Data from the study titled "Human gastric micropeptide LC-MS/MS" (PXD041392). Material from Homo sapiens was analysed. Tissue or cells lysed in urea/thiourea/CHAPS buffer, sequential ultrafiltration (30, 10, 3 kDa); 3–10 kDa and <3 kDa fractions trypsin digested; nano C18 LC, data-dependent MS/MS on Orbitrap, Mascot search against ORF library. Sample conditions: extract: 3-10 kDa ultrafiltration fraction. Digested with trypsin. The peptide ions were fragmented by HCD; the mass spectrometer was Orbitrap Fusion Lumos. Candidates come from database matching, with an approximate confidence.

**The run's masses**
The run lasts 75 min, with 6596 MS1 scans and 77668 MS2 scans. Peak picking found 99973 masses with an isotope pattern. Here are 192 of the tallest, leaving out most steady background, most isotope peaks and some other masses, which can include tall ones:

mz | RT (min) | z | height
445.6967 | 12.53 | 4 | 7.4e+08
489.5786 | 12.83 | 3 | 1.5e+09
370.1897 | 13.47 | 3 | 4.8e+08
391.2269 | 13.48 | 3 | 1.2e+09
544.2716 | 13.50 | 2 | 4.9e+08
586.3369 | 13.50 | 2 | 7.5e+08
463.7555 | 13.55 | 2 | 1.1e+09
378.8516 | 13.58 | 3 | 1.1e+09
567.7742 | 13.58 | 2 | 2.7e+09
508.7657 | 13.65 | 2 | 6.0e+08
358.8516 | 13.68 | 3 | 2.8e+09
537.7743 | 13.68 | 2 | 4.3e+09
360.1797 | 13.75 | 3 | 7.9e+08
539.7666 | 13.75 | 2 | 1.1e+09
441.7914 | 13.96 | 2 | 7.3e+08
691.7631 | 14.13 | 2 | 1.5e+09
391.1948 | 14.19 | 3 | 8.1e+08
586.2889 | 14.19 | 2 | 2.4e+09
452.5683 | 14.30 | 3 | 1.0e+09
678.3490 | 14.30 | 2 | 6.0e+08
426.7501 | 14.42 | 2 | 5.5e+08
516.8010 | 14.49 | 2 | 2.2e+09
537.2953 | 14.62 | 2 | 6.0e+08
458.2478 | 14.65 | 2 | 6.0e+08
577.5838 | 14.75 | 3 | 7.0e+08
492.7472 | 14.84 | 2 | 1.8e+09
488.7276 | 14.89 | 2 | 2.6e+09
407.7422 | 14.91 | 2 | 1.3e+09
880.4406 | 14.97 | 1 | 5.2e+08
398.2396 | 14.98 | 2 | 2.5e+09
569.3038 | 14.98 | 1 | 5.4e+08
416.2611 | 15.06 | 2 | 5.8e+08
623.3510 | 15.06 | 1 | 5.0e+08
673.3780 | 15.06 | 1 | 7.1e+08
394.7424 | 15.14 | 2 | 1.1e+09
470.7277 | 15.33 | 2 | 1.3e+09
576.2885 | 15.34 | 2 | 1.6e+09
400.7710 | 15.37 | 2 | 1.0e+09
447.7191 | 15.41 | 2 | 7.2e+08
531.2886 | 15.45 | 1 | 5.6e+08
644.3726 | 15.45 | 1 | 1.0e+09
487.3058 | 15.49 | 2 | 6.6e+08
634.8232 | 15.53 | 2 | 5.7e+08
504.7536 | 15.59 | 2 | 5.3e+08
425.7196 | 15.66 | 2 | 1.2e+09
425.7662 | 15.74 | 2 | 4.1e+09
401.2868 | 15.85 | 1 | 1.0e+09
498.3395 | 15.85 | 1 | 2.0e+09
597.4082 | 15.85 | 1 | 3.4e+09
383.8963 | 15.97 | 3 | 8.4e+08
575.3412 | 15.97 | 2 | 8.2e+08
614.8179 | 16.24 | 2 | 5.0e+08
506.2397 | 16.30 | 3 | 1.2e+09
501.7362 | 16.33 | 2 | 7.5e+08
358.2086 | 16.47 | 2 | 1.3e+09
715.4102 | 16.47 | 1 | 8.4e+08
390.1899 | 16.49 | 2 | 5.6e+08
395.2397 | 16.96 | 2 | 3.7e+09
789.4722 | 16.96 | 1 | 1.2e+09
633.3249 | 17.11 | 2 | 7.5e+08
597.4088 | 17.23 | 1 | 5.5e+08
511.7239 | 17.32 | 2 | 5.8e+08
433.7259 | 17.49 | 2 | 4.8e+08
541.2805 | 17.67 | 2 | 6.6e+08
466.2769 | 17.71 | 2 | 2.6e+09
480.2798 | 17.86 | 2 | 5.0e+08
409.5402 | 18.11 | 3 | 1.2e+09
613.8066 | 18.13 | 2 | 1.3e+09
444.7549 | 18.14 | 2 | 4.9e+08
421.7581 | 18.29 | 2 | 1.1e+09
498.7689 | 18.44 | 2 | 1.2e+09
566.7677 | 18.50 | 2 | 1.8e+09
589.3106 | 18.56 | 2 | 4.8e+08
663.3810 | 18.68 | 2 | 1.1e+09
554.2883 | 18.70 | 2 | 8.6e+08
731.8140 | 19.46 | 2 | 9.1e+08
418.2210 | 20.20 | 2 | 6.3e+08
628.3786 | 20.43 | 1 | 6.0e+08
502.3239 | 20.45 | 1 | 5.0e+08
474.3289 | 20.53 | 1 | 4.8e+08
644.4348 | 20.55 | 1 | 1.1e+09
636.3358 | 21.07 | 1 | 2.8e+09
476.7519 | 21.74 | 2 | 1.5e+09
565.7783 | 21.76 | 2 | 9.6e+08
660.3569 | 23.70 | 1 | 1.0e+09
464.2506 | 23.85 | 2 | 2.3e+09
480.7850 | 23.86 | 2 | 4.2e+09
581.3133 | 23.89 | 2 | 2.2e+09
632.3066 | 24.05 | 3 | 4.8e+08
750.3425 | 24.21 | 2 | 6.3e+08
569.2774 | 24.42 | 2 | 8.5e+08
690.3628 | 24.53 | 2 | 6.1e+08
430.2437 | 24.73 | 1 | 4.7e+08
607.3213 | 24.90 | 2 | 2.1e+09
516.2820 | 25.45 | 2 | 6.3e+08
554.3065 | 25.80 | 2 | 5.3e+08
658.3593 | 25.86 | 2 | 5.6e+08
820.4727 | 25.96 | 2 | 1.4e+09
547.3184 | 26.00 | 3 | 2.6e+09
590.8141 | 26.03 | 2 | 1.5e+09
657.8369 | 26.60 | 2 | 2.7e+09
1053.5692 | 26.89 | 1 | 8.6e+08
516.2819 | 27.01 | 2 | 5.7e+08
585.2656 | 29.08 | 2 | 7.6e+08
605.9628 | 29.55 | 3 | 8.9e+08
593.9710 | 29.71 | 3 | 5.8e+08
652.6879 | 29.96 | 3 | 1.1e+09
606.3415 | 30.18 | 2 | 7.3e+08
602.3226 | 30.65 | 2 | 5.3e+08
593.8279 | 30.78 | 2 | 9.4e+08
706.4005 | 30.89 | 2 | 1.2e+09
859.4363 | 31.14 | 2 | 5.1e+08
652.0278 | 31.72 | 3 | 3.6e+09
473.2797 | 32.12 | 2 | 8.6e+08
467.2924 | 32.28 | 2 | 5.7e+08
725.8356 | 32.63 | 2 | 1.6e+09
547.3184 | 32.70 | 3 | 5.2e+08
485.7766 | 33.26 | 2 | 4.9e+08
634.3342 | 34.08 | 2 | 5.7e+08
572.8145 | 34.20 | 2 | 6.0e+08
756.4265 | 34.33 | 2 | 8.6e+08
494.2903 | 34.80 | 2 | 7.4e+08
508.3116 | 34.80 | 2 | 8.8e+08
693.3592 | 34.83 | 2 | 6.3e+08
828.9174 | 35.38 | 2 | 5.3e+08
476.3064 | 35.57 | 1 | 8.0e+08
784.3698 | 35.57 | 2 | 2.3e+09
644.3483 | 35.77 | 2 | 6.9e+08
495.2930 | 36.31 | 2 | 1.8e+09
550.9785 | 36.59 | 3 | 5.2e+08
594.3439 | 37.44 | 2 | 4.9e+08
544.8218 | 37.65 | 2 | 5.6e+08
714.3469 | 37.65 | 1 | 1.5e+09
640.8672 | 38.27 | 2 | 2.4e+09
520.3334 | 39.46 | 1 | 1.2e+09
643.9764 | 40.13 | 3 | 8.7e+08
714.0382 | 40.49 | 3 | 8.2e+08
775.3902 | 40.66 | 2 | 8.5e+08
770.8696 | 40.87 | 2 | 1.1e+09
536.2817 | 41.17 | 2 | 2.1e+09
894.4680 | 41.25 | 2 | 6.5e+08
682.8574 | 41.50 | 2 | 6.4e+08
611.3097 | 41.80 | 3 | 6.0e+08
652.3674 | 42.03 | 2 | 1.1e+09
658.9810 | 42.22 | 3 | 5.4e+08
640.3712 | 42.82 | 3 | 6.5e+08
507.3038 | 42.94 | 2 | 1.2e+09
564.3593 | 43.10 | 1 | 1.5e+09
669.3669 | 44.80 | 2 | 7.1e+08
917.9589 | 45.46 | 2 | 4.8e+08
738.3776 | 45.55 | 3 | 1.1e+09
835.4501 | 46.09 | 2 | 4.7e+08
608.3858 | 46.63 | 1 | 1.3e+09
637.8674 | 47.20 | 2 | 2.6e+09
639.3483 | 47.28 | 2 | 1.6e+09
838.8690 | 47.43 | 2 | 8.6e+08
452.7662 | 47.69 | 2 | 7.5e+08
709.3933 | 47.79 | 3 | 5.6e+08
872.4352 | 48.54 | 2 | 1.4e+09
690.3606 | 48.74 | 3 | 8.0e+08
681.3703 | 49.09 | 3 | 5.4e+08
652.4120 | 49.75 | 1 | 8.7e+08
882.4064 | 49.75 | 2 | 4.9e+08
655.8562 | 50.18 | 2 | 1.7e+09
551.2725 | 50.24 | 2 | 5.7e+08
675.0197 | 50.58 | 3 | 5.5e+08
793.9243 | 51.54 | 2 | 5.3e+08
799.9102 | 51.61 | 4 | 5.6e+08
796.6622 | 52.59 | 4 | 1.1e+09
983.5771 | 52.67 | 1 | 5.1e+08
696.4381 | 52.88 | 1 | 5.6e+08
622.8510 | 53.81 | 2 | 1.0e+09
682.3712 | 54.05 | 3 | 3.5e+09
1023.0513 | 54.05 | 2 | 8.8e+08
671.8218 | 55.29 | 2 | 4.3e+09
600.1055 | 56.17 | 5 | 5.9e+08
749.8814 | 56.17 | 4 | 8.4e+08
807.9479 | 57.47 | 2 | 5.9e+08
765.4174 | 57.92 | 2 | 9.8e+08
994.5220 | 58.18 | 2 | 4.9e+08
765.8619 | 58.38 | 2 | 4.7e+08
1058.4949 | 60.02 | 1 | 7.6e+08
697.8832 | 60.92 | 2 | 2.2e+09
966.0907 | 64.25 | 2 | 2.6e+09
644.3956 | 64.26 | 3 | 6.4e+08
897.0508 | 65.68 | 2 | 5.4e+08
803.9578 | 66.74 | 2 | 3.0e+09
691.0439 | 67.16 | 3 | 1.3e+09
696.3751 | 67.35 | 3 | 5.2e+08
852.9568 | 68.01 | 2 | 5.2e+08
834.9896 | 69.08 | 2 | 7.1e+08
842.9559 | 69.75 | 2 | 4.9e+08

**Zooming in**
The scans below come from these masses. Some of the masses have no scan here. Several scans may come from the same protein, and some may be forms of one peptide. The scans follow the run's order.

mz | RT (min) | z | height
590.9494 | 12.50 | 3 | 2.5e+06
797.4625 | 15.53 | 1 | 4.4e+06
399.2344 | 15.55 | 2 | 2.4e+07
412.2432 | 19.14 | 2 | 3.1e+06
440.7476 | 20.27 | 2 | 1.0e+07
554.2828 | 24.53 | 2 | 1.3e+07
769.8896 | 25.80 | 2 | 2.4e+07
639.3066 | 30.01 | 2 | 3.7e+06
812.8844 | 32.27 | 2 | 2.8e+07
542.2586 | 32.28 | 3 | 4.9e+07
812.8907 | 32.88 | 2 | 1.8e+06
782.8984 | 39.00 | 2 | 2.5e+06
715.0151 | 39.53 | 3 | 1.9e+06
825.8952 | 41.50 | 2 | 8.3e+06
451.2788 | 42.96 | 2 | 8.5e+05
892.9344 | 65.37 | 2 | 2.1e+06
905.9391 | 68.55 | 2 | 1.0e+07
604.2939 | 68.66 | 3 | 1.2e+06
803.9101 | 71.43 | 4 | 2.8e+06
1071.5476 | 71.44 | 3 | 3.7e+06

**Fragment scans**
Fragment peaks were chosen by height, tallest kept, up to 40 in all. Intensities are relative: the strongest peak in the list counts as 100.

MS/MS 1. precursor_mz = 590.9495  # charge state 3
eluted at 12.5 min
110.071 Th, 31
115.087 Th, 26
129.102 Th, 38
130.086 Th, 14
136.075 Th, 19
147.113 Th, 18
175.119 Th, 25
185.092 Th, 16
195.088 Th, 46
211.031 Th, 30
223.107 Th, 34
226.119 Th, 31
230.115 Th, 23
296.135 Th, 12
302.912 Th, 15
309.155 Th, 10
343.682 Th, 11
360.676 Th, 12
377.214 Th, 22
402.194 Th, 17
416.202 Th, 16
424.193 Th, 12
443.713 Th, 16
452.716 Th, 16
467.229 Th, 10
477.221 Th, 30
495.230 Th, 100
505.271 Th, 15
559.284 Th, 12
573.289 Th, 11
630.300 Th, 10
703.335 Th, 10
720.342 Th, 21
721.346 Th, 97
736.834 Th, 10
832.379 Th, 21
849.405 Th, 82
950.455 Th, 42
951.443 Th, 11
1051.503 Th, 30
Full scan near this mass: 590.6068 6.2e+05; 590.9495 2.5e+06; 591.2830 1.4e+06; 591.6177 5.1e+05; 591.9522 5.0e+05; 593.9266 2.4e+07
Peak identities:
175.12,y1
377.21,y3
505.27,y4
721.35,y6
849.41,y7
950.46,y8
1051.50,y9
195.09,b2
296.14,b3
424.19,b4
495.23,b5
720.34,b7
360.68,b7 2+
703.34,y6-H2O
832.38,y7-NH3
416.20,y7-H2O 2+
630.30,y11-NH3 2+
477.22,b5-H2O
402.19,b8-H2O 2+
452.72,b9-H2O 2+
226.12,internal PQ
230.12,internal TQ
110.07,Imm-H
Peptide call: GHTQAPQTTQESQTTR
ID confidence: 99%
Source protein: Mucin-4 (MUC4, Q99102)

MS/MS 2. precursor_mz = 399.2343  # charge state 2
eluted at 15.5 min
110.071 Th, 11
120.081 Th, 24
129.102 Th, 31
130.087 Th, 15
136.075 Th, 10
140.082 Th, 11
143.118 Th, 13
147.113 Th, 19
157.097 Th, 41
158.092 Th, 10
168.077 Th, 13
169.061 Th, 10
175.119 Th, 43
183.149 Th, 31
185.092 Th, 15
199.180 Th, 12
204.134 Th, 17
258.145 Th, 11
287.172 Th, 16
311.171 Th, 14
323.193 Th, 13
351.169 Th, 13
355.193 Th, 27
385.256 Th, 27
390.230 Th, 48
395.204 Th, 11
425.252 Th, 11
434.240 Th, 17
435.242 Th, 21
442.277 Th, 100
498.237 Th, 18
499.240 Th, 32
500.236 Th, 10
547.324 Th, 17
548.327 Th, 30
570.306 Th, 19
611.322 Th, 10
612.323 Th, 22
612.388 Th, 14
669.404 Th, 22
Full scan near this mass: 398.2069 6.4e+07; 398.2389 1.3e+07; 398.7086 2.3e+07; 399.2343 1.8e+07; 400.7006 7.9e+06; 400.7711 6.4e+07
Peak identities:
175.12,y1
385.26,y3
442.28,y4
612.39,y6
669.40,y7
425.25,y4-NH3
168.08,b2-H2O
169.06,b2-NH3
395.20,b5-H2O
158.09,a2
390.23,precursor-H2O 2+
Peptide call: QGGLGPIR
ID confidence: 99%
Source protein: Peroxiredoxin-4 (PRDX4, Q13162)

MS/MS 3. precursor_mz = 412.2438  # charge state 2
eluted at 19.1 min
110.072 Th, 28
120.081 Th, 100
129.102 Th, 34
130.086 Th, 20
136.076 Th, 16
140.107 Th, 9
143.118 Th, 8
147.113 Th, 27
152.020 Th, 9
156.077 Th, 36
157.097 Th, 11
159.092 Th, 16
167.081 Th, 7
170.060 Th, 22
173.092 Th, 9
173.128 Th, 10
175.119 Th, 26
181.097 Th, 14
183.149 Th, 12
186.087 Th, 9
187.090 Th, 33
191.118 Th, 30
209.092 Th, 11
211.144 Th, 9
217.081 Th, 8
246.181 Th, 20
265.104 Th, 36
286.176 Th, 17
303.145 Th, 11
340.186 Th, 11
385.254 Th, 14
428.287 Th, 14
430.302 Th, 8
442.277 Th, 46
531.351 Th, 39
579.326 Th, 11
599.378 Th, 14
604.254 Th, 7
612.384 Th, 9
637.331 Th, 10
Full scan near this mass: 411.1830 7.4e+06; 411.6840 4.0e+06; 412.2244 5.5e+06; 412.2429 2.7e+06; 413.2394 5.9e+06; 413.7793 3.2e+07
Peak identities:
175.12,y1
385.25,y3
442.28,y4
612.38,y6
Peptide call: [+26.0157]-QGGLGPIR
ID confidence: 35%
Source protein: Peroxiredoxin-4 (PRDX4, Q13162), if the peptide is right

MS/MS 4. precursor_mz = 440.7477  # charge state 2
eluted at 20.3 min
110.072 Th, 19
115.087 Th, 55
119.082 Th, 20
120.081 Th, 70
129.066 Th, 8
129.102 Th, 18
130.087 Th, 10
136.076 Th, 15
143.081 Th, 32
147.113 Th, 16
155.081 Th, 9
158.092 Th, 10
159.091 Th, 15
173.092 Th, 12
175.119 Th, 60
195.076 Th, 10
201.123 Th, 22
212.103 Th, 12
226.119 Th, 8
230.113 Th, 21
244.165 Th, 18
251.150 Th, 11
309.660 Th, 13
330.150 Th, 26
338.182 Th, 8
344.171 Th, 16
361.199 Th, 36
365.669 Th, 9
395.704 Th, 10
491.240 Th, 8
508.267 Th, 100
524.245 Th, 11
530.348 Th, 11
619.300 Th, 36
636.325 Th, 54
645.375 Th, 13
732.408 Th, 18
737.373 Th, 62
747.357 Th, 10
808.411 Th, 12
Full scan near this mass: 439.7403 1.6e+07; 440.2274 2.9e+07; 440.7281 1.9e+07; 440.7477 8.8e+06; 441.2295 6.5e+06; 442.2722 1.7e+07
Peak identities:
147.11,y1
244.17,y2
201.12,b2
524.25,b5
129.10,y1-H2O
130.09,y1-NH3
110.07,Imm-H
Peptide call: SLGEHLPK
ID confidence: 85%
Source protein: Lymphocyte cytosolic protein 2 (LCP2, Q13094)

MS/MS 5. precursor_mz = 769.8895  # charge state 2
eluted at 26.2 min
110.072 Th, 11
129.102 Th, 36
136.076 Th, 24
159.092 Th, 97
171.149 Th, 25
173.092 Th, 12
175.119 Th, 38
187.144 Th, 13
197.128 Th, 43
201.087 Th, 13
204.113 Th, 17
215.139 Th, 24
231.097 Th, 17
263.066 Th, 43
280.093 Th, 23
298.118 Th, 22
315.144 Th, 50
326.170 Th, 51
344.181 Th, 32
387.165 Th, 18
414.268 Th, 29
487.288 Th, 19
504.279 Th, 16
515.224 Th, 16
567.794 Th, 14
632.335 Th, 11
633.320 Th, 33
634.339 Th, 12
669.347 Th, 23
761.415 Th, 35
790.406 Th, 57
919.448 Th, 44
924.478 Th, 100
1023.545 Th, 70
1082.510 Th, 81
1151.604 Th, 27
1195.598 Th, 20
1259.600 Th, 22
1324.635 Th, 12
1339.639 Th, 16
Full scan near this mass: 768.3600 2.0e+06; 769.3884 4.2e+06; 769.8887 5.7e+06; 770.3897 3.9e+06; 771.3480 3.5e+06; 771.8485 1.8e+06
Peak identities:
175.12,y1
632.34,y5
790.41,y7
919.45,y8
1082.51,y9
1195.60,y10
1324.64,y11
215.14,b2
344.18,b3
197.13,b2-H2O
326.17,b3-H2O
187.14,a2
136.08,Imm-Y
Peptide call: ITEIYEGTSEIQR
ID confidence: 99%
Source protein: Short-chain specific acyl-CoA dehydrogenase, mitochondrial (ACADS, P16219)

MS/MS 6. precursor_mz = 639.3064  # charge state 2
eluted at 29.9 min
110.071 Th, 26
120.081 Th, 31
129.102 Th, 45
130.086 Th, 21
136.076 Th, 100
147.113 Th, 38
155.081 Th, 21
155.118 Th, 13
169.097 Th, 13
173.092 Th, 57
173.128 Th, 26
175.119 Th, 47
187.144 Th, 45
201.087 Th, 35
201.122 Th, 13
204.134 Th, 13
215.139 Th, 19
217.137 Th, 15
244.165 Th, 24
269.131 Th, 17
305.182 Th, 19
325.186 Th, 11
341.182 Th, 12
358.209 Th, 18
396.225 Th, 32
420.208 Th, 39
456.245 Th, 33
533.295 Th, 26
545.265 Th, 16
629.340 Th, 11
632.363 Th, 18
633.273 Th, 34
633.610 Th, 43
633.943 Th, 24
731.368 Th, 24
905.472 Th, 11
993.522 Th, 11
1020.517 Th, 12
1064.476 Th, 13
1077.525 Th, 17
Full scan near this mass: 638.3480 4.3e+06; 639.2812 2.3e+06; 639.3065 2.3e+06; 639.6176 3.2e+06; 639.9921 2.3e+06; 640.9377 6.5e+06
Peak identities:
147.11,y1
305.18,y3
420.21,y4
533.30,y5
632.36,y6
905.47,y8
1077.53,y10
201.09,b2
129.10,y1-H2O
130.09,y1-NH3
173.09,a2
Peptide call: AEGDSWVLN[+0.9840]GTK
ID confidence: 99%
Source protein: Short-chain specific acyl-CoA dehydrogenase, mitochondrial (ACADS, P16219)

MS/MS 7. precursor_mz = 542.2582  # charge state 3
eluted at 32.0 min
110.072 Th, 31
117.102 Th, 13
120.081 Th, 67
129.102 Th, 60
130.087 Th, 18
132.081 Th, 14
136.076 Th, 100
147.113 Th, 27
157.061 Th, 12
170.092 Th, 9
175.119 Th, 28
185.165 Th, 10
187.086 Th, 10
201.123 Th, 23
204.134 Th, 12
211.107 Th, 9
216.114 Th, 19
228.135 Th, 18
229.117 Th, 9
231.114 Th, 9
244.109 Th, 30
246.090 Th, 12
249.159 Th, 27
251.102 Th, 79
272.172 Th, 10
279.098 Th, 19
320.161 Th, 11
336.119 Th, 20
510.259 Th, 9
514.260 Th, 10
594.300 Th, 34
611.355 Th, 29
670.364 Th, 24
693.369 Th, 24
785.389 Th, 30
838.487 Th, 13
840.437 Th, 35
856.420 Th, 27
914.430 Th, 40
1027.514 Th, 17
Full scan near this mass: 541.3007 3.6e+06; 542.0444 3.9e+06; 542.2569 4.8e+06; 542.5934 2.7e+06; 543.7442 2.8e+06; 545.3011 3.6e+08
Peak identities:
175.12,y1
670.36,y6
785.39,y7
914.43,y8
1027.51,y9
514.26,y9 2+
279.10,b2
336.12,b3
251.10,a2
320.16,internal YGV
110.07,Imm-H
136.08,Imm-Y
Peptide call: DYGVYLEDSGHTLR
ID confidence: 99%
Source protein: Peroxiredoxin-4 (PRDX4, Q13162)

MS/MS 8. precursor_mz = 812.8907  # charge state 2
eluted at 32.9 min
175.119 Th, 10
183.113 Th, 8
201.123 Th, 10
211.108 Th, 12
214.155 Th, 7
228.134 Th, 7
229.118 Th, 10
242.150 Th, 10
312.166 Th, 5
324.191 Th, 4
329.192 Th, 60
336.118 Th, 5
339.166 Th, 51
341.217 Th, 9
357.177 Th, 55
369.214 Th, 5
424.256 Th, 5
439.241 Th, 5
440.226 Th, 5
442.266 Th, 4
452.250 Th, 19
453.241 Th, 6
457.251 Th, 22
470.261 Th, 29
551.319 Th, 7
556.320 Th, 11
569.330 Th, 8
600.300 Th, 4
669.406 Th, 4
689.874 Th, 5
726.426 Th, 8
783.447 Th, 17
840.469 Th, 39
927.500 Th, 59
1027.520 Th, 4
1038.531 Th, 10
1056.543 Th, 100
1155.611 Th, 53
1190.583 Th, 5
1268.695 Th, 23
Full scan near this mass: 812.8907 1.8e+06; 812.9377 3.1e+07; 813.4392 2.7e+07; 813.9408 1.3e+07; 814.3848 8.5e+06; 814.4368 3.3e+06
The same neutral mass as scan 7, at another charge. Recurring here: scan 7's b3, y1 and y9.
Peak identities:
175.12,y1
1027.52,y9
1190.58,y10
336.12,b3
Peptide call: DYGVYLEDSGHTLR
ID confidence: 90%
Source protein: Peroxiredoxin-4 (PRDX4, Q13162)

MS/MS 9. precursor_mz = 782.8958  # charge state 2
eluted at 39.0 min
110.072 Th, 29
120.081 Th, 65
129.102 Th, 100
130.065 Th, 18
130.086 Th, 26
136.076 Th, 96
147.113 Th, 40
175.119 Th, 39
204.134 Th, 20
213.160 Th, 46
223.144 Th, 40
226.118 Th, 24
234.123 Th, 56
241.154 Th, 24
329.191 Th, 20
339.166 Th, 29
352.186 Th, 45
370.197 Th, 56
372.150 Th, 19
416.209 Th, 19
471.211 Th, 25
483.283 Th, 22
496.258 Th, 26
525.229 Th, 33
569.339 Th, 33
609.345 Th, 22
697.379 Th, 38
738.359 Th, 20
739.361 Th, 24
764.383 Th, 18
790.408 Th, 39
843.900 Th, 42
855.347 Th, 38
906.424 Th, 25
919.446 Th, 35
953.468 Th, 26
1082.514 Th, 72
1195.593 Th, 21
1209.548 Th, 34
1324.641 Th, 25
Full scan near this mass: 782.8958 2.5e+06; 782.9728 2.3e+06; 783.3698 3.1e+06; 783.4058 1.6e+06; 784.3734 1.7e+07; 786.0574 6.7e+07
Compared with scan 5, this peptide measures about 26.01 Da heavier. The peaks in common include that scan's y1, y7, y8, y9, y10 and y11. Moved by the same mass: scan 5's b2 to 241.15, b3 to 370.20.
Peak identities:
175.12,y1
790.41,y7
919.45,y8
1082.51,y9
1195.59,y10
1324.64,y11
241.15,b2
370.20,b3
483.28,b4
223.14,b2-H2O
352.19,b3-H2O
213.16,a2
136.08,Imm-Y
Peptide call: [+26.0157]-ITEIYEGTSEIQR
ID confidence: 85%
Source protein: Short-chain specific acyl-CoA dehydrogenase, mitochondrial (ACADS, P16219)

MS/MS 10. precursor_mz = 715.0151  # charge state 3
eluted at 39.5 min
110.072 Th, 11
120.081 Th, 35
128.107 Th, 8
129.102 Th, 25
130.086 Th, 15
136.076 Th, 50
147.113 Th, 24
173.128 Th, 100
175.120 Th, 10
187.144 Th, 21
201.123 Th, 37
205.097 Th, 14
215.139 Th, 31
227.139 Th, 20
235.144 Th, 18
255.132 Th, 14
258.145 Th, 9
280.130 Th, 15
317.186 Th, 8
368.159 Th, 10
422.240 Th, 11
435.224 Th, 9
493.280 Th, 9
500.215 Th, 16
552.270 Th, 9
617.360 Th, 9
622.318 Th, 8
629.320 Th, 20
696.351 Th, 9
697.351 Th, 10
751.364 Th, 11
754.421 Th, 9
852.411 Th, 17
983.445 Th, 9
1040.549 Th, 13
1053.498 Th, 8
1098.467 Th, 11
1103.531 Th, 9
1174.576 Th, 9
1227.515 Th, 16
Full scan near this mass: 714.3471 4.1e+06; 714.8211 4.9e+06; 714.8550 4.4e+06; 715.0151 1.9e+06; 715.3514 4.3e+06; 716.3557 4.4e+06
Peak identities:
147.11,y1
422.24,y3
493.28,y4
622.32,y5
751.36,y6
852.41,y7
983.45,y8
1098.47,y9
1227.52,y10
129.10,y1-H2O
130.09,y1-NH3
258.15,y2-NH3
120.08,Imm-F
Peptide call: LITMEKSIEDMTEEAFQK
ID confidence: 98%
Source protein: Insulin-degrading enzyme (IDE, P14735)

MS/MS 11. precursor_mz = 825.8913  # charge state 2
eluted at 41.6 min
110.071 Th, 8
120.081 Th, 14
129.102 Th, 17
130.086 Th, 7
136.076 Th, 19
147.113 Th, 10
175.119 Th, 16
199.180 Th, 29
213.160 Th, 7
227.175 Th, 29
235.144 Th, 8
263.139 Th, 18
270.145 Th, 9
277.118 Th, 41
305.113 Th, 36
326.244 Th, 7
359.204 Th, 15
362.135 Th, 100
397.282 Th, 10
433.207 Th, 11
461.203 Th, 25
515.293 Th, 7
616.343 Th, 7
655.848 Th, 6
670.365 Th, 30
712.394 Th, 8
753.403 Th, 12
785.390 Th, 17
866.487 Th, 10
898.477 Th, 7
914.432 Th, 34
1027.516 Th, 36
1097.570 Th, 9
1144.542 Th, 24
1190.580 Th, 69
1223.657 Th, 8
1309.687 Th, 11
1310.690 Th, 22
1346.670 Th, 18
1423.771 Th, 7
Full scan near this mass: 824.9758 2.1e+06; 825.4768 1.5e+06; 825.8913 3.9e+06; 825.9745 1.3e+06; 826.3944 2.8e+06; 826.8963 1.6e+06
Relative to scan 8, the neutral mass is about 26.00 Da heavier. The peaks in common include scan 8's y1, y9 and y10.
Peak identities:
175.12,y1
670.37,y6
785.39,y7
914.43,y8
1027.52,y9
1190.58,y10
1346.67,y12
305.11,b2
362.14,b3
461.20,b4
277.12,a2
433.21,a4
235.14,internal VY-CO
263.14,internal VY
110.07,Imm-H
136.08,Imm-Y
Peptide call: [+26.0157]-DYGVYLEDSGHTLR
ID confidence: 80%
Source protein: Peroxiredoxin-4 (PRDX4, Q13162), if the peptide is right

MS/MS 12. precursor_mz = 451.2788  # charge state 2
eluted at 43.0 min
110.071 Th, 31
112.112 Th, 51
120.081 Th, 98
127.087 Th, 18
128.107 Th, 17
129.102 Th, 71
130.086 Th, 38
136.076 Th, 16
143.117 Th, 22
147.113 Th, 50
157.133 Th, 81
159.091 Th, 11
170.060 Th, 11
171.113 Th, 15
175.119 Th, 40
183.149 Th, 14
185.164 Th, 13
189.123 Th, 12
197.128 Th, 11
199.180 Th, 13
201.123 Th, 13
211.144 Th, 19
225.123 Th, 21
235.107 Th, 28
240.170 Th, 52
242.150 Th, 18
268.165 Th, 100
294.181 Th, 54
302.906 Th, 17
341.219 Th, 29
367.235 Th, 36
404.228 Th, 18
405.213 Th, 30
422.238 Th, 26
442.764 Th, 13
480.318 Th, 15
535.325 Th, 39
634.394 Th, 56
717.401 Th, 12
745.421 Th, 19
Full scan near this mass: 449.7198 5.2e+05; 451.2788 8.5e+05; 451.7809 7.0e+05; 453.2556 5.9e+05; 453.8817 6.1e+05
Peak identities:
147.11,y1
294.18,y2
422.24,y3
535.33,y4
634.39,y5
268.17,b2
367.24,b3
480.32,b4
129.10,y1-H2O
130.09,y1-NH3
404.23,y3-H2O
405.21,y3-NH3
745.42,y6-NH3
112.11,a1
240.17,a2
442.76,precursor-NH3 2+
242.15,internal IQ
341.22,internal QVI
120.08,Imm-F
Peptide call: [+26.0157]-LQVIQFK
ID confidence: 90%
Source protein: Short-chain specific acyl-CoA dehydrogenase, mitochondrial (ACADS, P16219)

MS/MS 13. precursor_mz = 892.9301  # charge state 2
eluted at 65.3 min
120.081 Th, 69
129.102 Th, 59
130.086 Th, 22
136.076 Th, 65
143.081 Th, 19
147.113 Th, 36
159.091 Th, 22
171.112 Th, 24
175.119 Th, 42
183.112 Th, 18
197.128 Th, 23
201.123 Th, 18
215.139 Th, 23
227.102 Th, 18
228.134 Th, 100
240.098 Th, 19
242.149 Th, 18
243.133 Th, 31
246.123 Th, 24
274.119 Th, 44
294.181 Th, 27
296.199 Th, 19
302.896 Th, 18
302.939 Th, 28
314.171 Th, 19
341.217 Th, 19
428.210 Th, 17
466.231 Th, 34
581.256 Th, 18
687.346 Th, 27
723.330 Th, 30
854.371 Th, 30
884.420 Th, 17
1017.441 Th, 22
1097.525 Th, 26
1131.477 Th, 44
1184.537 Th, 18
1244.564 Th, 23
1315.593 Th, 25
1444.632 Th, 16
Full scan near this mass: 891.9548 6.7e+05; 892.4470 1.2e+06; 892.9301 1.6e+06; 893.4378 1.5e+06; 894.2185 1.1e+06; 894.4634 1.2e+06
Peak identities:
147.11,y1
294.18,y2
466.23,y4
581.26,y5
723.33,y7
854.37,y8
1017.44,y9
1131.48,y10
1244.56,y11
1315.59,y12
1444.63,y13
228.13,b2
341.22,b3
129.10,y1-H2O
130.09,y1-NH3
884.42,precursor-NH3 2+
143.08,internal AA
215.14,internal LE-CO
243.13,internal LE
274.12,internal MAA
314.17,internal LEA
120.08,Imm-F
136.08,Imm-Y
Peptide call: LNLEAINYMAADGDFK
ID confidence: 99%
Source protein: Galectin-1 (LGALS1, P09382)

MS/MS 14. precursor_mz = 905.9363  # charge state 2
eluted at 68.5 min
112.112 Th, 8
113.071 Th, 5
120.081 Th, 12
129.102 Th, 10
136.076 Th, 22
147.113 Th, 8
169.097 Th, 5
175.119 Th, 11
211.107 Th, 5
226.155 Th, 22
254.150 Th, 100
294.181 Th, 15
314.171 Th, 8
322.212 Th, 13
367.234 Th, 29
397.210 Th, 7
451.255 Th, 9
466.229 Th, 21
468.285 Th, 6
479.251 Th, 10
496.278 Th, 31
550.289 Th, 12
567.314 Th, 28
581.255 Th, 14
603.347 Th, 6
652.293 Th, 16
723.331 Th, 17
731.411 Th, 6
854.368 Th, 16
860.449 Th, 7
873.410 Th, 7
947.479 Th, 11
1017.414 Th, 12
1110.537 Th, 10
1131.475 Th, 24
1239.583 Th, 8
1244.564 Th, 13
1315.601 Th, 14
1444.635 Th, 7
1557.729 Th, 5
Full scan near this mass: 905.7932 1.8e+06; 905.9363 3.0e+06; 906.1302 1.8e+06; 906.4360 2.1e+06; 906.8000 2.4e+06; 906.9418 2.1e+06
Relative to scan 13, the neutral mass is about 26.01 Da heavier. Recurring here: that scan's y4, y5, y7, y8, y10, y11, y12 and y13. Moved by the same mass: that scan's b2 to 254.15, b3 to 367.23.
Peak identities:
147.11,y1
294.18,y2
466.23,y4
581.26,y5
652.29,y6
723.33,y7
854.37,y8
1131.48,y10
1244.56,y11
1315.60,y12
1444.64,y13
1557.73,y14
254.15,b2
367.23,b3
496.28,b4
567.31,b5
129.10,y1-H2O
479.25,b4-NH3
550.29,b5-NH3
112.11,a1
226.16,a2
314.17,internal LEA
120.08,Imm-F
136.08,Imm-Y
Peptide call: [+26.0157]-LNLEAINYMAADGDFK
ID confidence: 80%
Source protein: Galectin-1 (LGALS1, P09382), if the peptide is right

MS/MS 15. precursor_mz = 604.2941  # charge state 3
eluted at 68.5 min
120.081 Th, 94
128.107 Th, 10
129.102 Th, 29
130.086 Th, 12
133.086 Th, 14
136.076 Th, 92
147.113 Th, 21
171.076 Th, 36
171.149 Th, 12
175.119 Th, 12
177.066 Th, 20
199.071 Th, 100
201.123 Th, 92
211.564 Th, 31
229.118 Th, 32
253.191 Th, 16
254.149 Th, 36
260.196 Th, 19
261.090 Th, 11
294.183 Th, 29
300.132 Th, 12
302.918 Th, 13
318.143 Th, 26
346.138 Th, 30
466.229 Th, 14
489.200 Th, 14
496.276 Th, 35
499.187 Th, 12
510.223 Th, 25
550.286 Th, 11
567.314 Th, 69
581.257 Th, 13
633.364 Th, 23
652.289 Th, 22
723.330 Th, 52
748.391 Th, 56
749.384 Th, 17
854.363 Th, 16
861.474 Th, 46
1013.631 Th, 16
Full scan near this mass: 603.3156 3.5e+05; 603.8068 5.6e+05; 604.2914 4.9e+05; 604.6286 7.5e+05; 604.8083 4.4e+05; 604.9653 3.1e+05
Against scan 13, this peptide measures about 26.01 Da heavier. Shared peaks include that scan's y1, y2, y4, y5, y7 and y8. Shifted by that mass: that scan's b2 to 254.15.
Peak identities:
147.11,y1
294.18,y2
466.23,y4
581.26,y5
652.29,y6
723.33,y7
854.36,y8
254.15,b2
496.28,b4
567.31,b5
129.10,y1-H2O
130.09,y1-NH3
550.29,b5-NH3
120.08,Imm-F
136.08,Imm-Y
Peptide call: [+26.0157]-LNLEAINYMAADGDFK
ID confidence: 85%
Source protein: Galectin-1 (LGALS1, P09382)

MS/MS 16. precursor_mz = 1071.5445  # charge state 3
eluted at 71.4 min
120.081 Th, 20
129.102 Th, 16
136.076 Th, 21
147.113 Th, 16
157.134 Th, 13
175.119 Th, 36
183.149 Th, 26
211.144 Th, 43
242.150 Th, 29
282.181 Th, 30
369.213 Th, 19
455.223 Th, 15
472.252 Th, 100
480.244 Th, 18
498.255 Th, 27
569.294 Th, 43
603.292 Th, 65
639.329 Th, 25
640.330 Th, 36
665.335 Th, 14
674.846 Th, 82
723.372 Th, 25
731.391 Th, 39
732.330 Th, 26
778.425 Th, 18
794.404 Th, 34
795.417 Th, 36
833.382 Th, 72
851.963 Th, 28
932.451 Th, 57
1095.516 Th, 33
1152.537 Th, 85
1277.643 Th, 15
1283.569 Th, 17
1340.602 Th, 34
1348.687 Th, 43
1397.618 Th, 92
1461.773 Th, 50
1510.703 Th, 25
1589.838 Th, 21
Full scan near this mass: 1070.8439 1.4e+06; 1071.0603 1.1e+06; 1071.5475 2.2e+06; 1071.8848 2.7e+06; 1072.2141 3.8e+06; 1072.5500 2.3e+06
Peak identities:
175.12,y1
472.25,y4
603.29,y5
732.33,y6
833.38,y7
932.45,y8
1095.52,y9
1152.54,y10
1283.57,y11
1340.60,y12
1397.62,y13
1510.70,y14
211.14,b2
282.18,b3
369.21,b4
498.26,b5
569.29,b6
640.33,b7
1277.64,b13
639.33,b13 2+
1348.69,b14
674.85,b14 2+
1461.77,b15
731.39,b15 2+
1589.84,b16
795.42,b16 2+
851.96,b17 2+
455.22,y4-NH3
480.24,b5-H2O
723.37,b8-H2O
794.40,b9-H2O
183.15,a2
242.15,internal IQ
136.08,Imm-Y
Peptide call: [+26.0157]-LAASEAATAISHQAIQILGGMGYVTEMPAER
ID confidence: 85%
Source protein: Short-chain specific acyl-CoA dehydrogenase, mitochondrial (ACADS, P16219)

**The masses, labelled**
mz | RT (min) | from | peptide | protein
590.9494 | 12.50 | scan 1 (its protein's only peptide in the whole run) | GHTQAPQTTQESQTTR | MUC4 (rests on one peptide)
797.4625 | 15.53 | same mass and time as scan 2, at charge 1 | QGGLGPIR | PRDX4
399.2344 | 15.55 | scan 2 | QGGLGPIR | PRDX4
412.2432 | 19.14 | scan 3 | [+26.0157]-QGGLGPIR (only a guess) | PRDX4, if the peptide is right
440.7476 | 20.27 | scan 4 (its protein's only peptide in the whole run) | SLGEHLPK | LCP2 (rests on one peptide)
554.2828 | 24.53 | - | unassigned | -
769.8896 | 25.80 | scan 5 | ITEIYEGTSEIQR | ACADS
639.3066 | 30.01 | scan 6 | AEGDSWVLN[+0.9840]GTK | ACADS
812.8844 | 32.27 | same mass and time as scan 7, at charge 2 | DYGVYLEDSGHTLR | PRDX4
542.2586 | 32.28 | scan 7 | DYGVYLEDSGHTLR | PRDX4
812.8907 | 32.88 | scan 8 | DYGVYLEDSGHTLR | PRDX4
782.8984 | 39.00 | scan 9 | [+26.0157]-ITEIYEGTSEIQR | ACADS
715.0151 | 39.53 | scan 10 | LITMEKSIEDMTEEAFQK | IDE
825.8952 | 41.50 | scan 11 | [+26.0157]-DYGVYLEDSGHTLR (uncertain) | PRDX4, if the peptide is right
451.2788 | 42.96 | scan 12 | [+26.0157]-LQVIQFK | ACADS
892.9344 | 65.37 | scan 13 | LNLEAINYMAADGDFK | LGALS1
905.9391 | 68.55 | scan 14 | [+26.0157]-LNLEAINYMAADGDFK (uncertain) | LGALS1, if the peptide is right
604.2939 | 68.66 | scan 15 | [+26.0157]-LNLEAINYMAADGDFK | LGALS1
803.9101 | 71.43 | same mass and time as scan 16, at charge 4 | [+26.0157]-LAASEAATAISHQAIQILGGMGYVTEMPAER | ACADS
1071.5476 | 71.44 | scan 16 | [+26.0157]-LAASEAATAISHQAIQILGGMGYVTEMPAER | ACADS

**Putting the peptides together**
- Scans 2, 7 and 8: 2 peptides of Peroxiredoxin-4 (PRDX4, Q13162). These scans cover residues 166-173 and 187-200 of its 271 residues. Scans 3 and 11 may belong here too.
- Scans 5, 6, 9, 12 and 16: 4 peptides of Short-chain specific acyl-CoA dehydrogenase, mitochondrial (ACADS, P16219). These scans cover residues 172-183, 307-313, 350-380 and 387-399 of its 412 residues.